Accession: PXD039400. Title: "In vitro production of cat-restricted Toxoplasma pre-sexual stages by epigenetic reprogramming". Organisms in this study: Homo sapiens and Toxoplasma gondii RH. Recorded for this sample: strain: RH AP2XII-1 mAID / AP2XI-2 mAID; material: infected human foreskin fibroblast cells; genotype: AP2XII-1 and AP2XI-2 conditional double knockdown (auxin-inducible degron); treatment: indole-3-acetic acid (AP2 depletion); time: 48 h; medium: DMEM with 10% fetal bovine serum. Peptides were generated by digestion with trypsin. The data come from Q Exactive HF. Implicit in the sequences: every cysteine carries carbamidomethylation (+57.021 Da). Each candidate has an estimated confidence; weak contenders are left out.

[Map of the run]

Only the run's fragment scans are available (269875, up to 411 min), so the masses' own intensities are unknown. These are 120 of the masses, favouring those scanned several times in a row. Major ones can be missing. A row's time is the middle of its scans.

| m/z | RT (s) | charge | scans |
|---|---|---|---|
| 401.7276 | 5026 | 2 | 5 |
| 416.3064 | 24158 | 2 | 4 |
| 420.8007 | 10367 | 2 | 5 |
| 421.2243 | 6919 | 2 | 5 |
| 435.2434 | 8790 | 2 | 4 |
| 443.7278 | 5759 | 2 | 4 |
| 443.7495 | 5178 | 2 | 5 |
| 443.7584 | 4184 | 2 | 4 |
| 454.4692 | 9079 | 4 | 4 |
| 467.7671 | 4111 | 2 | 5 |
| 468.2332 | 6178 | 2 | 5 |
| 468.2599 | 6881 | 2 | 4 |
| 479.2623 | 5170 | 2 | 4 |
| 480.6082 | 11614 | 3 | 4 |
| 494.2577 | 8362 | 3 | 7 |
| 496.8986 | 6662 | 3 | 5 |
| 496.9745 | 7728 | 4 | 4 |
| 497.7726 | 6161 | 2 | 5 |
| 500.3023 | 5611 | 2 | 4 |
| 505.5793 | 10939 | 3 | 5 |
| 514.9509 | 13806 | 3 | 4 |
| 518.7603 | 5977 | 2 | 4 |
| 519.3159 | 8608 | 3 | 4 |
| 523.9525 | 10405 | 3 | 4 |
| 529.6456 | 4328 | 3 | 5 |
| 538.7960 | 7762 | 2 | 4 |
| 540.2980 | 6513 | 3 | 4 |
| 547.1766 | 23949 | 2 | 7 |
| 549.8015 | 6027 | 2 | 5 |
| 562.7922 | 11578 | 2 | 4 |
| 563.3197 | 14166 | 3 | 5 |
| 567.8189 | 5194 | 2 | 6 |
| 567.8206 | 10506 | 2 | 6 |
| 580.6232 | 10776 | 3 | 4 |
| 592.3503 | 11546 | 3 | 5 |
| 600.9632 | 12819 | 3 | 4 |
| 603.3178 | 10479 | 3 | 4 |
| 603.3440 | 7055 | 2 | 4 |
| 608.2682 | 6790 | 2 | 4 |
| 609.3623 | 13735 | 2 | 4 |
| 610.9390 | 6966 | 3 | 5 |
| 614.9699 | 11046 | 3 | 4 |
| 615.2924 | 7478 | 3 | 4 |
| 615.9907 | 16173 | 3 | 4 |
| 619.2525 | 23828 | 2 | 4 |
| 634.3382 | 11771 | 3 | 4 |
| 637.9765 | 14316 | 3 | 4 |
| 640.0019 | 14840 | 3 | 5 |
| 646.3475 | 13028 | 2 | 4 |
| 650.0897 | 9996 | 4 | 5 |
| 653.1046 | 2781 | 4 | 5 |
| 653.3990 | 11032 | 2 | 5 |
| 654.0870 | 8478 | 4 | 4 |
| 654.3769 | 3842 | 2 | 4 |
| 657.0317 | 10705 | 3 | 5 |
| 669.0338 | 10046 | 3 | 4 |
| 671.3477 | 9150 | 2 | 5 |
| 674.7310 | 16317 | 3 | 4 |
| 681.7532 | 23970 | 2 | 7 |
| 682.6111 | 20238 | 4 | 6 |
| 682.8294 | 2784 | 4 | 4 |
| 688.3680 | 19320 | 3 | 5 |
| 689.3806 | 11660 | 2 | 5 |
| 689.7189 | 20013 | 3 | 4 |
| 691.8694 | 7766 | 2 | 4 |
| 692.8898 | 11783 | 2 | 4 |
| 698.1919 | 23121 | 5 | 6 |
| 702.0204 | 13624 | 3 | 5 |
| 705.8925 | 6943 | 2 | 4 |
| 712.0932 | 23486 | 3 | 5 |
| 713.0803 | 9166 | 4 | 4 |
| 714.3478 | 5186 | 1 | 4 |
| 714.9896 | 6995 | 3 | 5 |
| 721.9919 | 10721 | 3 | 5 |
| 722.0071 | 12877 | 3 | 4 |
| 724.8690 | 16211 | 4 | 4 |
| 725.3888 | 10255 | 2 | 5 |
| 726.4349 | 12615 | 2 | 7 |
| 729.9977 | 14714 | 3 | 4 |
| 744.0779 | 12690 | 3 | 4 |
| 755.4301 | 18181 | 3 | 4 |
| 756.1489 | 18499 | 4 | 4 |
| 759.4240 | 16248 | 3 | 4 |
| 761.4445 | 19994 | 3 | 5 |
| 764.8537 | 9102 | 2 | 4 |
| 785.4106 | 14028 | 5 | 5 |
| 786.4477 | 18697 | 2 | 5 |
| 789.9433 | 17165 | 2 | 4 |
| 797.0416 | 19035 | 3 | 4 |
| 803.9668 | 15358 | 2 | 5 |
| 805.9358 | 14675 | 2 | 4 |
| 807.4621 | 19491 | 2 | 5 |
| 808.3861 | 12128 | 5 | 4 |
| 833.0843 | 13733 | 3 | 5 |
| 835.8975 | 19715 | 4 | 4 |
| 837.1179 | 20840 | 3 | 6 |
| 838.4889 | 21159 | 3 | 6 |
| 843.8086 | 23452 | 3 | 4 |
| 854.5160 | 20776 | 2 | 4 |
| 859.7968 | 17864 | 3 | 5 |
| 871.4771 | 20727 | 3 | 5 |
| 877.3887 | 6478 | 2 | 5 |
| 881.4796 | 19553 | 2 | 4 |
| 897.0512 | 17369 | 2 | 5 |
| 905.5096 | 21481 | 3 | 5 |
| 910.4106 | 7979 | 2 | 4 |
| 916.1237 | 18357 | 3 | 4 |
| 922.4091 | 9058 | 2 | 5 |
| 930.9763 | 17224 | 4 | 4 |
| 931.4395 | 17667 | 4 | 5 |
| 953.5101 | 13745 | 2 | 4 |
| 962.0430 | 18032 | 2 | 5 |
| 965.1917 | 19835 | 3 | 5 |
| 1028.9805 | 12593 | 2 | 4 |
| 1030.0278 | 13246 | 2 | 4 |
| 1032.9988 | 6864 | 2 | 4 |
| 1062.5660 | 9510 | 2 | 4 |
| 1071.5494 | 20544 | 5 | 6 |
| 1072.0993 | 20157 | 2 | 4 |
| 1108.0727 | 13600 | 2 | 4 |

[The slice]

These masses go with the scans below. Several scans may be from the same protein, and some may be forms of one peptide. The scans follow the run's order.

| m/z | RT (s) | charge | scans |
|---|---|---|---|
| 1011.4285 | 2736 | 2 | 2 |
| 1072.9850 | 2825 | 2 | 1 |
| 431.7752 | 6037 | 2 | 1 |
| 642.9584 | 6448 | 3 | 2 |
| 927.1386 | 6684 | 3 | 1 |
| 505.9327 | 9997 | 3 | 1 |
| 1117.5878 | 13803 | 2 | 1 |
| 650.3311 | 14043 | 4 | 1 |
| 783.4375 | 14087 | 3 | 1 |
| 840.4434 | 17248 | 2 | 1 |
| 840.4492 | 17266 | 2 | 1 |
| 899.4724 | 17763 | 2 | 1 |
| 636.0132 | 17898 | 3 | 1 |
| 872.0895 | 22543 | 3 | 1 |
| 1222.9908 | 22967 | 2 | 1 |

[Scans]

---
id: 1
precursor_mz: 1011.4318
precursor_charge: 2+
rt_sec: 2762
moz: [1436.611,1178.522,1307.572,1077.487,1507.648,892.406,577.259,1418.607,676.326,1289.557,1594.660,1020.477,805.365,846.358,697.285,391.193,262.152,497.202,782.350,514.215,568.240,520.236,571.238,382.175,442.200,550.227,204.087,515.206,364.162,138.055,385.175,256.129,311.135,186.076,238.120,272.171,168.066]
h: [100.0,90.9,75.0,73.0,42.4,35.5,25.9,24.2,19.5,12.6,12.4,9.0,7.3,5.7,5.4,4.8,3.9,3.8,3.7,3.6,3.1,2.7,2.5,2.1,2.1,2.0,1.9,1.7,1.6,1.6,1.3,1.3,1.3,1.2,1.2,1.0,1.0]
Marked peaks: 262.152 y2 +SR; 391.193 y3 +E; 520.236 y4 +E; 577.259 y5 +G; 676.326 y6 +V; 805.365 y7 +E; 892.406 y8 +S; 1020.477 y9 +Q; 1077.487 y10 +G; 1178.522 y11 +T; 1307.572 y12 +E; 1436.611 y13 +E; 1507.648 y14 +A; 1594.660 y15 +S; 846.358 y16++ +P; 515.206 b6; 1289.557 y12-H2O; 1418.607 y13-H2O; 497.202 b6-H2O; 568.240 b7-H2O; 697.285 b8-H2O; 238.120 PSA-H2O internal; 256.129 PSA internal; 385.175 PSAE internal; 514.215 PSAEE internal
Candidate: ADSGPSAEETGQSEVGEESR (prob. 0.99)
From: RFTS domain-containing protein (TGRH88_047450, A0A7J6K1K4, Toxoplasma gondii)

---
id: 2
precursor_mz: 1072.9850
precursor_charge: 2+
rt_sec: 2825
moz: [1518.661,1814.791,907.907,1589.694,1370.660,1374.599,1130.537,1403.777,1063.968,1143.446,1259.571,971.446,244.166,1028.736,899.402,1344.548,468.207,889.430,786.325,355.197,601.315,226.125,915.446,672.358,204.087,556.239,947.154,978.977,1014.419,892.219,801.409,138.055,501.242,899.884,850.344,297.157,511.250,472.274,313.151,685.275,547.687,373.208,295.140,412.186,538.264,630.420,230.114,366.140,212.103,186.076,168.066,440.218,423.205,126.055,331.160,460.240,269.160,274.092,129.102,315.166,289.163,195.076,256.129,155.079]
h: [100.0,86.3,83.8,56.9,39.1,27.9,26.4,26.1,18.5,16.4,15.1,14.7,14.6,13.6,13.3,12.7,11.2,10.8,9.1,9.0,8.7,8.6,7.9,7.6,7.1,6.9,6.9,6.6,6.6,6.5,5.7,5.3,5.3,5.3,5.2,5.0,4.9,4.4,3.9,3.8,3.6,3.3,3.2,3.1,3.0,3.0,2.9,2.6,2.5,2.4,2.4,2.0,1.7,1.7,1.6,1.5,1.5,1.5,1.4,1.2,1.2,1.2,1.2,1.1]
Marked peaks: 244.166 y2 +PK; 373.208 y3 +E; 472.274 y4 +V; 601.315 y5 +E; 672.358 y6 +A; 801.409 y7 +E; 915.446 y8 +N; 1130.537 y10 +TN; 1259.571 y11 +E; 1374.599 y12 +D; 1518.661 y14 +GS; 1589.694 y15 +A; 1814.791 y18 +PGA; 907.907 y18++; 230.114 b2 +QT; 331.160 b3 +T; 1344.548 b14; 129.102 y1-H2O; 355.197 y3-H2O; 899.402 y18-NH3++; 212.103 b2-H2O; 313.151 b3-H2O; 468.207 b5-NH3; 538.264 b6-H2O; 1063.968 prec-H2O++; 256.129 TPG internal; 297.157 PGAA internal
Candidate: QTTPGAAGSDETNNEAEVEPK (prob. 0.99)
From: RFTS domain-containing protein (TGRH88_047450, A0A7J6K1K4, Toxoplasma gondii)

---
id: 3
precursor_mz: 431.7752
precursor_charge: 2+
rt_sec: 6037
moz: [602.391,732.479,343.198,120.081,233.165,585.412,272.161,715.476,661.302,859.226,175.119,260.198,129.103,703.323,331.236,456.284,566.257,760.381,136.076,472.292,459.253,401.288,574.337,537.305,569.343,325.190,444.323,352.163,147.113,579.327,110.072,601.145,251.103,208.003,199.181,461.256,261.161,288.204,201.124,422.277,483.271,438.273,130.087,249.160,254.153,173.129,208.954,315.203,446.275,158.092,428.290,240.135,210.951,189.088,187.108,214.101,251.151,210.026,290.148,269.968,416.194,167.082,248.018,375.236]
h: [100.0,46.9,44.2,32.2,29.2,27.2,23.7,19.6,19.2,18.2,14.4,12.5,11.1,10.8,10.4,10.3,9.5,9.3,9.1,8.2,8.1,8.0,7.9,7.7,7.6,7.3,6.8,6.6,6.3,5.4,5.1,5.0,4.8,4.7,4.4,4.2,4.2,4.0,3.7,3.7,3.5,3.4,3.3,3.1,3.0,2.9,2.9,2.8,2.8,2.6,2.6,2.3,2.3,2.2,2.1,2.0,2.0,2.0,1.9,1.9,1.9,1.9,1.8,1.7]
Marked peaks: 147.113 y1 +K; 260.198 y2 +I; 331.236 y3 +A; 444.323 y4 +L; 602.391 y6 +SA; 715.476 y7 +I; 261.161 b2 +FI; 129.103 y1-H2O; 130.087 y1-NH3; 233.165 a2; 254.153 ISA-H2O internal; 272.161 ISA internal; 343.198 SALA internal; 120.081 imm F
Candidate: FISALAIK (prob. 0.99)
From: RFTS domain-containing protein (TGRH88_047450, A0A7J6K1K4, Toxoplasma gondii)

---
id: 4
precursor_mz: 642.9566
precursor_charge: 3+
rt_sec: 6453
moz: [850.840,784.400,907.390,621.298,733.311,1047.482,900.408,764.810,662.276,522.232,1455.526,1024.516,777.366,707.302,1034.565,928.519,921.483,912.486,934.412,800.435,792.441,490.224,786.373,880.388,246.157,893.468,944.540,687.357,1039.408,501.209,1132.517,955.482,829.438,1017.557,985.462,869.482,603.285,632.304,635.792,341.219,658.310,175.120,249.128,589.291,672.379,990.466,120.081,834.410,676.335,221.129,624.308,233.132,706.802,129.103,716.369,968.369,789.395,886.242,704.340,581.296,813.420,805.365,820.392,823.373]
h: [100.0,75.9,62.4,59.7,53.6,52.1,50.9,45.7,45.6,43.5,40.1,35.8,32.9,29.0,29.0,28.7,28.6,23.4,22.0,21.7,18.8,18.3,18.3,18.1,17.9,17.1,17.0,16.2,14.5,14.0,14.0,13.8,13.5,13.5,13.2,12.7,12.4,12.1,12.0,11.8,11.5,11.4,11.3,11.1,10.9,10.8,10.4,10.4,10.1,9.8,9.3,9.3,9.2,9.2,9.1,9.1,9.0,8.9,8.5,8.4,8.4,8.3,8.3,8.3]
Marked peaks: 175.120 y1 +R; 246.157 y2 +A; 490.224 y4 +ED; 662.276 y6 +GD; 733.311 y7 +A; 880.388 y8 +F; 707.302 y12++; 764.810 y13++ +D; 850.840 y15++ +GD; 907.390 y16++ +L; 900.408 b8; 1047.482 b9 +F; 120.081 imm F
Candidate: LLGDDRDDFFAGDEDAR (prob. 0.99)
From: RFTS domain-containing protein (TGRH88_047450, A0A7J6K1K4, Toxoplasma gondii)

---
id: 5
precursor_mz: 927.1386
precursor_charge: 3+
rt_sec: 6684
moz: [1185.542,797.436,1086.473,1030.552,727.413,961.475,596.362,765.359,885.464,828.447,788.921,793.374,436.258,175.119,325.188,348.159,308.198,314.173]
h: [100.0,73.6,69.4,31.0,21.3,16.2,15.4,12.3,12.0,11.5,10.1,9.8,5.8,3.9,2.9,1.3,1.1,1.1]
Marked peaks: 175.119 y1 +R; 727.413 y7; 1030.552 y10 +TTT; 797.436 y15++; 1086.473 b9; 1185.542 b10 +V; 788.921 y15-NH3++; 308.198 PPL internal; 436.258 PPLQ internal
Candidate: LDDDNRVEEVPPLQQTTTPEIVGGR as its M+1 isotope (prob. 0.90)
From: RFTS domain-containing protein (TGRH88_047450, A0A7J6K1K4, Toxoplasma gondii)

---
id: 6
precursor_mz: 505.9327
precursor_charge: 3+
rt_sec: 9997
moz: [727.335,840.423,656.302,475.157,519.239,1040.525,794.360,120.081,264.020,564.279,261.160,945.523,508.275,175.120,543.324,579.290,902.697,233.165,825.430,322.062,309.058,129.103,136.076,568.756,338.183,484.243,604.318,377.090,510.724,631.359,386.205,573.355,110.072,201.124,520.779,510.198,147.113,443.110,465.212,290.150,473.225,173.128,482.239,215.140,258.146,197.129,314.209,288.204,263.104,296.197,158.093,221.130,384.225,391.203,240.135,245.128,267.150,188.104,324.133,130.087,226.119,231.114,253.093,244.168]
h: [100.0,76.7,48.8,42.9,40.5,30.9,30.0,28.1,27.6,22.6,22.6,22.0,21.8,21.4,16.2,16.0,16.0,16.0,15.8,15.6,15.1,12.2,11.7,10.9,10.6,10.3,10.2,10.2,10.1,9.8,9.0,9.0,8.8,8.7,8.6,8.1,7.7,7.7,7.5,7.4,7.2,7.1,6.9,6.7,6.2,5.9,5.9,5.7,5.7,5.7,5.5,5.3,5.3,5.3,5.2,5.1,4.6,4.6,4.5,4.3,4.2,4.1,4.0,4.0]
Marked peaks: 147.113 y1 +K; 519.239 y4 +DEQ; 656.302 y5 +H; 727.335 y6 +A; 840.423 y7 +L; 1040.525 y9 +SL; 520.779 y9++; 129.103 y1-H2O; 130.087 y1-NH3; 258.146 y2-NH3; 386.205 y3-H2O; 188.104 a2; 296.197 LSL-H2O internal; 314.209 LSL internal; 324.133 AHD internal; 510.198 HDEQ internal; 110.072 imm H; 120.081 imm F
Candidate: NTFLSLLAHDEQK (prob. 0.99)
From: RFTS domain-containing protein (TGRH88_047450, A0A7J6K1K4, Toxoplasma gondii)

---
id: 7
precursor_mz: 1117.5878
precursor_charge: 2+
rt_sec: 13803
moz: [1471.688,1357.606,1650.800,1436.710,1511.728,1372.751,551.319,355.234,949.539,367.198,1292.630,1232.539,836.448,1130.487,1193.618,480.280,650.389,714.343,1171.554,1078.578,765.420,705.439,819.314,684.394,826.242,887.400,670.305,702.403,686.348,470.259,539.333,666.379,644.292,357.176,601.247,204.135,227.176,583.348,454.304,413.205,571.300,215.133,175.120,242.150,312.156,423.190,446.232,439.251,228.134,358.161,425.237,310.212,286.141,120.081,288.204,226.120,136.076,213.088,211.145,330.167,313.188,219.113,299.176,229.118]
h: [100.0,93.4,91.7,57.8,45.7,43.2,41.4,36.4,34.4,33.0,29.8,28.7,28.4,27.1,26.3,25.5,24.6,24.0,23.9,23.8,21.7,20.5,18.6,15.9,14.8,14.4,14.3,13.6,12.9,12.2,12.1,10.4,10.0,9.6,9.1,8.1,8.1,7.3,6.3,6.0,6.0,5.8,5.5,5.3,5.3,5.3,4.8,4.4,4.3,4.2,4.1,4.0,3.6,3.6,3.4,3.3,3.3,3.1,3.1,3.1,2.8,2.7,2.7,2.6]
Marked peaks: 204.135 y2 +GK; 367.198 y3 +Y; 480.280 y4 +L; 551.319 y5 +A; 650.389 y6 +V; 765.420 y7 +D; 836.448 y8 +A; 949.539 y9 +L; 1078.578 y10 +E; 1193.618 y11 +D; 1436.710 y13 +DQ; 227.176 b2 +LL; 355.234 b3 +Q; 454.304 b4 +V; 583.348 b5 +E; 684.394 b6 +T; 666.379 b6-H2O; 228.134 QV internal; 229.118 VE internal; 242.150 LQ internal; 286.141 ADV internal; 312.156 VET-H2O internal; 330.167 VET internal; 357.176 QVE internal; 358.161 DEL internal; 470.259 LQVE internal; 136.076 imm Y
Candidate: LLQVETLDQDELADVALYGK as its M+1 isotope (prob. 0.99)
From: RFTS domain-containing protein (TGRH88_047450, A0A7J6K1K4, Toxoplasma gondii)

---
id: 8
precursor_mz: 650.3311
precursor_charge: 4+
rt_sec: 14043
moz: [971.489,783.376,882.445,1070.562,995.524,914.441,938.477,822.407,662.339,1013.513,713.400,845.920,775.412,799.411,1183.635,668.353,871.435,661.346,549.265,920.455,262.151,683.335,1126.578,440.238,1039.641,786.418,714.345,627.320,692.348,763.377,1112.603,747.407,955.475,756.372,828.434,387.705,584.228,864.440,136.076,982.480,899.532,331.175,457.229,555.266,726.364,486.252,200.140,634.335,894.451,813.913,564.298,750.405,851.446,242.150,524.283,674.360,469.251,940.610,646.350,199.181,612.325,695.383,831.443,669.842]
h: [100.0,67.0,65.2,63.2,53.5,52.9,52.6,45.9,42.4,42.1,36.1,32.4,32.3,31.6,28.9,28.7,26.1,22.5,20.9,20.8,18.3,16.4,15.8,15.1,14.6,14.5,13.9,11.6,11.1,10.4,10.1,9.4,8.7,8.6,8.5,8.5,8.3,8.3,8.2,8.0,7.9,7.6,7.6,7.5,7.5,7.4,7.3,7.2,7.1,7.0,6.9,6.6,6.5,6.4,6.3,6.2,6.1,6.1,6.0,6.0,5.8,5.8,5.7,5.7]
Marked peaks: 262.151 y2 +SR; 549.265 y5 +TAD; 662.339 y6 +L; 799.411 y7 +H; 914.441 y8 +D; 1013.513 y9 +V; 1126.578 y10 +L; 692.348 y12++ +QE; 822.407 y14++ +PY; 242.150 b2 +QL; 683.335 y12-H2O++; 524.283 b5-H2O; 661.346 b6-H2O; 331.175 b6-H2O++; 775.412 b7-NH3; 938.477 b8-NH3; 469.251 b8-H2O++; 457.229 ELVD internal; 136.076 imm Y
Candidate: QLSVNHLYPYQELVDHLTADSR (prob. 0.90)
From: RFTS domain-containing protein (TGRH88_047450, A0A7J6K1K4, Toxoplasma gondii)
Probably mixed in: LQQELDDLLVDLDHQR (3+, m/z 650.67): 440.238 y3; 555.266 y4; 668.353 y5; 783.376 y6; 882.445 y7; 955.475 b8; 995.524 y8

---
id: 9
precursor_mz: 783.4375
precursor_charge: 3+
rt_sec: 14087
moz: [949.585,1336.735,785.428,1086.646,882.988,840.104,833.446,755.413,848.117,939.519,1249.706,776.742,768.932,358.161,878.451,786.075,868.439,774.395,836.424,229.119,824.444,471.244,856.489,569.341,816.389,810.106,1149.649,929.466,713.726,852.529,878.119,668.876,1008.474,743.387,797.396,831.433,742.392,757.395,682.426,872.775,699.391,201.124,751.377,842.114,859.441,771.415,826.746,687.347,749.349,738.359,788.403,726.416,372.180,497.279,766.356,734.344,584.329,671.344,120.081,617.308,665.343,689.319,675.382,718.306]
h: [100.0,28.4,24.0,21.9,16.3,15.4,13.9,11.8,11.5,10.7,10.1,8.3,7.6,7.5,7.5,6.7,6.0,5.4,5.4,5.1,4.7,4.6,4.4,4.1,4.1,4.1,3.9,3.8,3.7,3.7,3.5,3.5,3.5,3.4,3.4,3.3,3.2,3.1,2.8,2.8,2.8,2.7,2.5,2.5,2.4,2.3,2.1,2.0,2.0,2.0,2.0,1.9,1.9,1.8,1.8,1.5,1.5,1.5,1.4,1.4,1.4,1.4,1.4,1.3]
Marked peaks: 569.341 y5; 682.426 y6 +I; 852.529 y8 +GI; 949.585 y9 +P; 1086.646 y10 +H; 1249.706 y11 +Y; 1336.735 y12 +S; 668.876 y12++; 768.932 y14++ +SI; 833.446 y15++ +E; 882.988 y16++ +V; 939.519 y17++ +I; 229.119 b2 +VE; 358.161 b3 +E; 471.244 b4 +L; 584.329 b5 +I; 824.444 y15-H2O++; 201.124 a2; 372.180 EEL internal
Candidate: VEELIVESISYHPGIISPLPR (prob. 0.99)
From: RFTS domain-containing protein (TGRH88_047450, A0A7J6K1K4, Toxoplasma gondii)

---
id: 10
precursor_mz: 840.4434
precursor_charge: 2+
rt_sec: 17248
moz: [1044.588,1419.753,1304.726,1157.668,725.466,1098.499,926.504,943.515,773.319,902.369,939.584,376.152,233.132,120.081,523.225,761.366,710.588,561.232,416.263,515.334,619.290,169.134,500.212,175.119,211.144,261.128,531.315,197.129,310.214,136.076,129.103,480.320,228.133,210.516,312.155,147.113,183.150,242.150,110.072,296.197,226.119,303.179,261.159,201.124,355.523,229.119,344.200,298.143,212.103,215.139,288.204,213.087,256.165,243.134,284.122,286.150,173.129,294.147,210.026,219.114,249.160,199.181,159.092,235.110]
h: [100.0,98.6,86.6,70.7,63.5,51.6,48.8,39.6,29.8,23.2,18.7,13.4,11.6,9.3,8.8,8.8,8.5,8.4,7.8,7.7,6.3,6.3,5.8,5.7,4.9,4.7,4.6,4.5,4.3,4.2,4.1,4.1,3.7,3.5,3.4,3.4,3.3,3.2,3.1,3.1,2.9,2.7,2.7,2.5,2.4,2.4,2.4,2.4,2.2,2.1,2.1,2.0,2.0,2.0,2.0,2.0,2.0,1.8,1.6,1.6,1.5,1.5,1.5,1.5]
Marked peaks: 175.119 y1 +R; 303.179 y2 +Q; 416.263 y3 +L; 515.334 y4 +V; 725.466 y6 +PL; 1044.588 y8 +TW[+31.9898]; 1157.668 y9 +L; 1304.726 y10 +F; 1419.753 y11 +D; 261.128 b2 +M[+15.9949]I; 376.152 b3 +D; 523.225 b4 +F; 286.150 y2-NH3; 926.504 y7-NH3; 197.129 b2-CH4SO; 312.155 b3-CH4SO; 233.132 a2; 183.150 PL-CO internal; 201.124 ID-CO internal; 211.144 PL internal; 215.139 LT internal; 229.119 ID internal; 242.150 LQ internal; 261.159 FL internal; 310.214 PLV internal; 120.081 imm F; 159.092 imm W
Candidate: M[+15.9949]IDFLTW[+31.9898]PLVLQR (prob. 0.90)
From: RFTS domain-containing protein (TGRH88_047450, A0A7J6K1K4, Toxoplasma gondii)

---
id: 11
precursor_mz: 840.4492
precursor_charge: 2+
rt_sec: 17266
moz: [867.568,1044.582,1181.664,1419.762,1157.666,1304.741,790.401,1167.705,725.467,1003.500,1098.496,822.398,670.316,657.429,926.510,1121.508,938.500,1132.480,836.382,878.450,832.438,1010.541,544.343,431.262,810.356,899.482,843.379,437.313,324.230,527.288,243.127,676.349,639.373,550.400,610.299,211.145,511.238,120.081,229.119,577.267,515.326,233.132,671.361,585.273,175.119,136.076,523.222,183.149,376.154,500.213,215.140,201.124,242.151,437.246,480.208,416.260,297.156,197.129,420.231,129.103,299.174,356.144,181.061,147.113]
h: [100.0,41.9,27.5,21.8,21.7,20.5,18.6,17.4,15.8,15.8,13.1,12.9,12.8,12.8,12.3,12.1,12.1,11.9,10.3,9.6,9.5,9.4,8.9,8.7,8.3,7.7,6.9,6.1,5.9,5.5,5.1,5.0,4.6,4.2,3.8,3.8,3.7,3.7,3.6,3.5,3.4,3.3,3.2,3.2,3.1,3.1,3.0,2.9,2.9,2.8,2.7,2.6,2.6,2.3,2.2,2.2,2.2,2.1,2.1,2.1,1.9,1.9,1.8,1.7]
The same precursor as scan 10 and at about the same time. The peaks in common include scan 10's y1, y3, y4, y6, y8, y9, y10 and y11.
Marked peaks: 175.119 y1 +R; 416.260 y3 +LQ; 515.326 y4 +V; 725.467 y6 +PL; 1044.582 y8 +TW[+31.9898]; 1157.666 y9 +L; 1304.741 y10 +F; 1419.762 y11 +D; 376.154 b3 +M[+15.9949]ID; 523.222 b4 +F; 926.510 y7-NH3; 197.129 b2-CH4SO; 233.132 a2; 120.081 imm F
Candidate: M[+15.9949]IDFLTW[+31.9898]PLVLQR (prob. 0.90)
From: RFTS domain-containing protein (TGRH88_047450, A0A7J6K1K4, Toxoplasma gondii)

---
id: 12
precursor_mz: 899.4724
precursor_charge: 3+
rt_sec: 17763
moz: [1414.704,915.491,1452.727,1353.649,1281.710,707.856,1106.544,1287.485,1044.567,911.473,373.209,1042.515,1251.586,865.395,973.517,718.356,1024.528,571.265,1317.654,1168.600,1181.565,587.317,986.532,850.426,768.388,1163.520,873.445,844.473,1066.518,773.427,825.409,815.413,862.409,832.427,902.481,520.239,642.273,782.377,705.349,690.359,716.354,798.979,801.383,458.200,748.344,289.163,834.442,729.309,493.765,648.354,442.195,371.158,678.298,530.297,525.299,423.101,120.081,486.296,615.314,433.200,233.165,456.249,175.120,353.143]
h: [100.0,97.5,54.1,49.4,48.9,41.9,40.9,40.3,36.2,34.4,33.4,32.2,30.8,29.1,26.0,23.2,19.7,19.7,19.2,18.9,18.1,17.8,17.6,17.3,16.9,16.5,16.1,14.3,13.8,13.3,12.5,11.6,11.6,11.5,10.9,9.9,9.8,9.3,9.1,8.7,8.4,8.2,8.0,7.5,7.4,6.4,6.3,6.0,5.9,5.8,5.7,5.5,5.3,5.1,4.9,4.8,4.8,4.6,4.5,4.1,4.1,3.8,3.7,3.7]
Marked peaks: 373.209 y3 +PEK; 486.296 y4 +L; 773.427 y7 +SSL; 844.473 y8 +A; 973.517 y9 +E; 1044.567 y10 +A; 1317.654 y13 +GSE; 1414.704 y14 +P; 707.856 y14++; 911.473 b10; 1168.600 b13 +LSG; 1281.710 b14 +L; 371.158 PGSE internal; 442.195 PGSEA internal
Candidate: APSPASLSSLLSGLPGSEAEASSLLPEK as its M+1 isotope (prob. 0.90)
From: RFTS domain-containing protein (TGRH88_047450, A0A7J6K1K4, Toxoplasma gondii)

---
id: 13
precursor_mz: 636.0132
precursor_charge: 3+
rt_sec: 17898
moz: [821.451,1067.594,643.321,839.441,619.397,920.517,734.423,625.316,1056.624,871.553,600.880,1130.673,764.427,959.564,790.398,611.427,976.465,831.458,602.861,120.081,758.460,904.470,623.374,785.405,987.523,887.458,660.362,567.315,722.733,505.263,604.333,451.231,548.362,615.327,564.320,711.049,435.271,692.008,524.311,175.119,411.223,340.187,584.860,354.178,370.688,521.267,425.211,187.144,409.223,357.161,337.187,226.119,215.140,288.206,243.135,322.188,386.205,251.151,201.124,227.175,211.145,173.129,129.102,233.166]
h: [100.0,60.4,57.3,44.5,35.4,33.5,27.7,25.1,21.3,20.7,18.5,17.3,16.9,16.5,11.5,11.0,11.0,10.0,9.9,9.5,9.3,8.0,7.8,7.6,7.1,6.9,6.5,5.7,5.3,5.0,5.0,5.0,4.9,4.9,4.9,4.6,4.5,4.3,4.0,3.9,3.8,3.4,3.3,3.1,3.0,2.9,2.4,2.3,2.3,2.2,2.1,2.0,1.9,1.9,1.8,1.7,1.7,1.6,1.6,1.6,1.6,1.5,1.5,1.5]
Marked peaks: 175.119 y1 +R; 288.206 y2 +L; 435.271 y3 +F; 548.362 y4 +L; 619.397 y5 +A; 734.423 y6 +D; 821.451 y7 +S; 411.223 y7++; 920.517 y8 +V; 1067.594 y9 +F; 251.151 b2 +LH; 322.188 b3 +A; 409.223 b4 +S; 643.321 b6 +SF; 370.688 b7++ +P; 839.441 b8 +V; 625.316 b6-H2O; 615.327 a6; 120.081 imm F
Candidate: LHASSFPVFVSDALFLR (prob. 0.99)
From: RFTS domain-containing protein (TGRH88_047450, A0A7J6K1K4, Toxoplasma gondii)

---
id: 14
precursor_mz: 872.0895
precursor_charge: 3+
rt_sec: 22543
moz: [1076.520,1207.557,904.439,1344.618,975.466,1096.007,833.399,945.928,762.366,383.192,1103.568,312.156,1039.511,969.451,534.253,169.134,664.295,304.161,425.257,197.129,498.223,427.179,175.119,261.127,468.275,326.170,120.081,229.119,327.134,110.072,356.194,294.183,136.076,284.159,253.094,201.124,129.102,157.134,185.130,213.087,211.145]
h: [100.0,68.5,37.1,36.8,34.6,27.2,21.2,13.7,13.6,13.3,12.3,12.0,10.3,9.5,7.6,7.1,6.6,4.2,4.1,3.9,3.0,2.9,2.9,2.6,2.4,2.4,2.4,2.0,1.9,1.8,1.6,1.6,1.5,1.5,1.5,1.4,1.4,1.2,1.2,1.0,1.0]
Marked peaks: 175.119 y1 +R; 304.161 y2 +E; 534.253 y4 +TE; 762.366 y6 +VE; 833.399 y7 +A; 904.439 y8 +A; 975.466 y9 +A; 1076.520 y10 +T; 1207.557 y11 +M; 1344.618 y12 +H; 945.928 y17++; 229.119 b2 +ID; 326.170 b3 +P; 664.295 y12-NH3++; 201.124 a2; 157.134 AI-CO internal; 169.134 PV-CO internal; 185.130 AI internal; 197.129 PV internal; 213.087 DP internal; 253.094 DH internal; 312.156 DPV internal; 356.194 AING internal; 383.192 PVDA internal; 427.179 DPVD internal; 110.072 imm H; 120.081 imm F
Candidate: IDPVDAINGFLDHMTAAAVETEER (prob. 0.99)
From: RFTS domain-containing protein (TGRH88_047450, A0A7J6K1K4, Toxoplasma gondii)

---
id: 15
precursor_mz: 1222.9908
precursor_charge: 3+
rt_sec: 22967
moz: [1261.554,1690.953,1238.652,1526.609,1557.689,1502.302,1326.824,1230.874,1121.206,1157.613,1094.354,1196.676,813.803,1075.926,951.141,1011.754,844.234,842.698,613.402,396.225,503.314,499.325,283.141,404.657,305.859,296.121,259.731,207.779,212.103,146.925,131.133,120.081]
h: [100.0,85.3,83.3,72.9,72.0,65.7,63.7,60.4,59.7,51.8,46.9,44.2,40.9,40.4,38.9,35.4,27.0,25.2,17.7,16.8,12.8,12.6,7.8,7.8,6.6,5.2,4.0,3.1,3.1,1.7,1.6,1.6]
Marked peaks: 499.325 y5; 1238.652 y23++; 212.103 b2 +NP; 283.141 b3 +A; 396.225 b4 +I; 120.081 imm F
Candidate: NPAIPQNPLPFIAASTCLAPSPEPFQFLFPLAAK as its M+2 isotope (prob. 0.30)
From: RFTS domain-containing protein (TGRH88_047450, A0A7J6K1K4, Toxoplasma gondii), if the peptide is right

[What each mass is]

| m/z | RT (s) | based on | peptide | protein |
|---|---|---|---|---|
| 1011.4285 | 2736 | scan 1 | ADSGPSAEETGQSEVGEESR | RFTS domain-containing protein (A0A7J6K1K4) |
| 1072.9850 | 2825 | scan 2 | QTTPGAAGSDETNNEAEVEPK | RFTS domain-containing protein (A0A7J6K1K4) |
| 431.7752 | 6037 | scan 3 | FISALAIK | RFTS domain-containing protein (A0A7J6K1K4) |
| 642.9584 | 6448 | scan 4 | LLGDDRDDFFAGDEDAR | RFTS domain-containing protein (A0A7J6K1K4) |
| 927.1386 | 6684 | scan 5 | LDDDNRVEEVPPLQQTTTPEIVGGR as its M+1 isotope | RFTS domain-containing protein (A0A7J6K1K4) |
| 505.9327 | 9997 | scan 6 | NTFLSLLAHDEQK | RFTS domain-containing protein (A0A7J6K1K4) |
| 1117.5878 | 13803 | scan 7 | LLQVETLDQDELADVALYGK as its M+1 isotope | RFTS domain-containing protein (A0A7J6K1K4) |
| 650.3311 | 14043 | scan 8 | QLSVNHLYPYQELVDHLTADSR | RFTS domain-containing protein (A0A7J6K1K4) |
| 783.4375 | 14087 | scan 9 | VEELIVESISYHPGIISPLPR | RFTS domain-containing protein (A0A7J6K1K4) |
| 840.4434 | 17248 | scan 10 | M[+15.9949]IDFLTW[+31.9898]PLVLQR | RFTS domain-containing protein (A0A7J6K1K4) |
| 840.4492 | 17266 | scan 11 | M[+15.9949]IDFLTW[+31.9898]PLVLQR | RFTS domain-containing protein (A0A7J6K1K4) |
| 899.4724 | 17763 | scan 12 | APSPASLSSLLSGLPGSEAEASSLLPEK as its M+1 isotope | RFTS domain-containing protein (A0A7J6K1K4) |
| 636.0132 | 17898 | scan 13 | LHASSFPVFVSDALFLR | RFTS domain-containing protein (A0A7J6K1K4) |
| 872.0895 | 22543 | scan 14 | IDPVDAINGFLDHMTAAAVETEER | RFTS domain-containing protein (A0A7J6K1K4) |
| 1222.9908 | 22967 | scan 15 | NPAIPQNPLPFIAASTCLAPSPEPFQFLFPLAAK as its M+2 isotope (only a guess) | RFTS domain-containing protein (A0A7J6K1K4), if the peptide is right |

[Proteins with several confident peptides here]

- Scans 1, 2, 3, 4, 5, 6, 7, 8, 9, 10, 11, 12, 13 and 14: 13 peptides of RFTS domain-containing protein (TGRH88_047450, A0A7J6K1K4, Toxoplasma gondii). These scans cover residues 356-375, 588-609, 793-800, 889-913, 1020-1036, 1440-1456, 1711-1731, 1745-1757, 1846-1865, 2487-2510, 3311-3323 and 3377-3425 of its 3946 residues. Scan 15 may belong here too.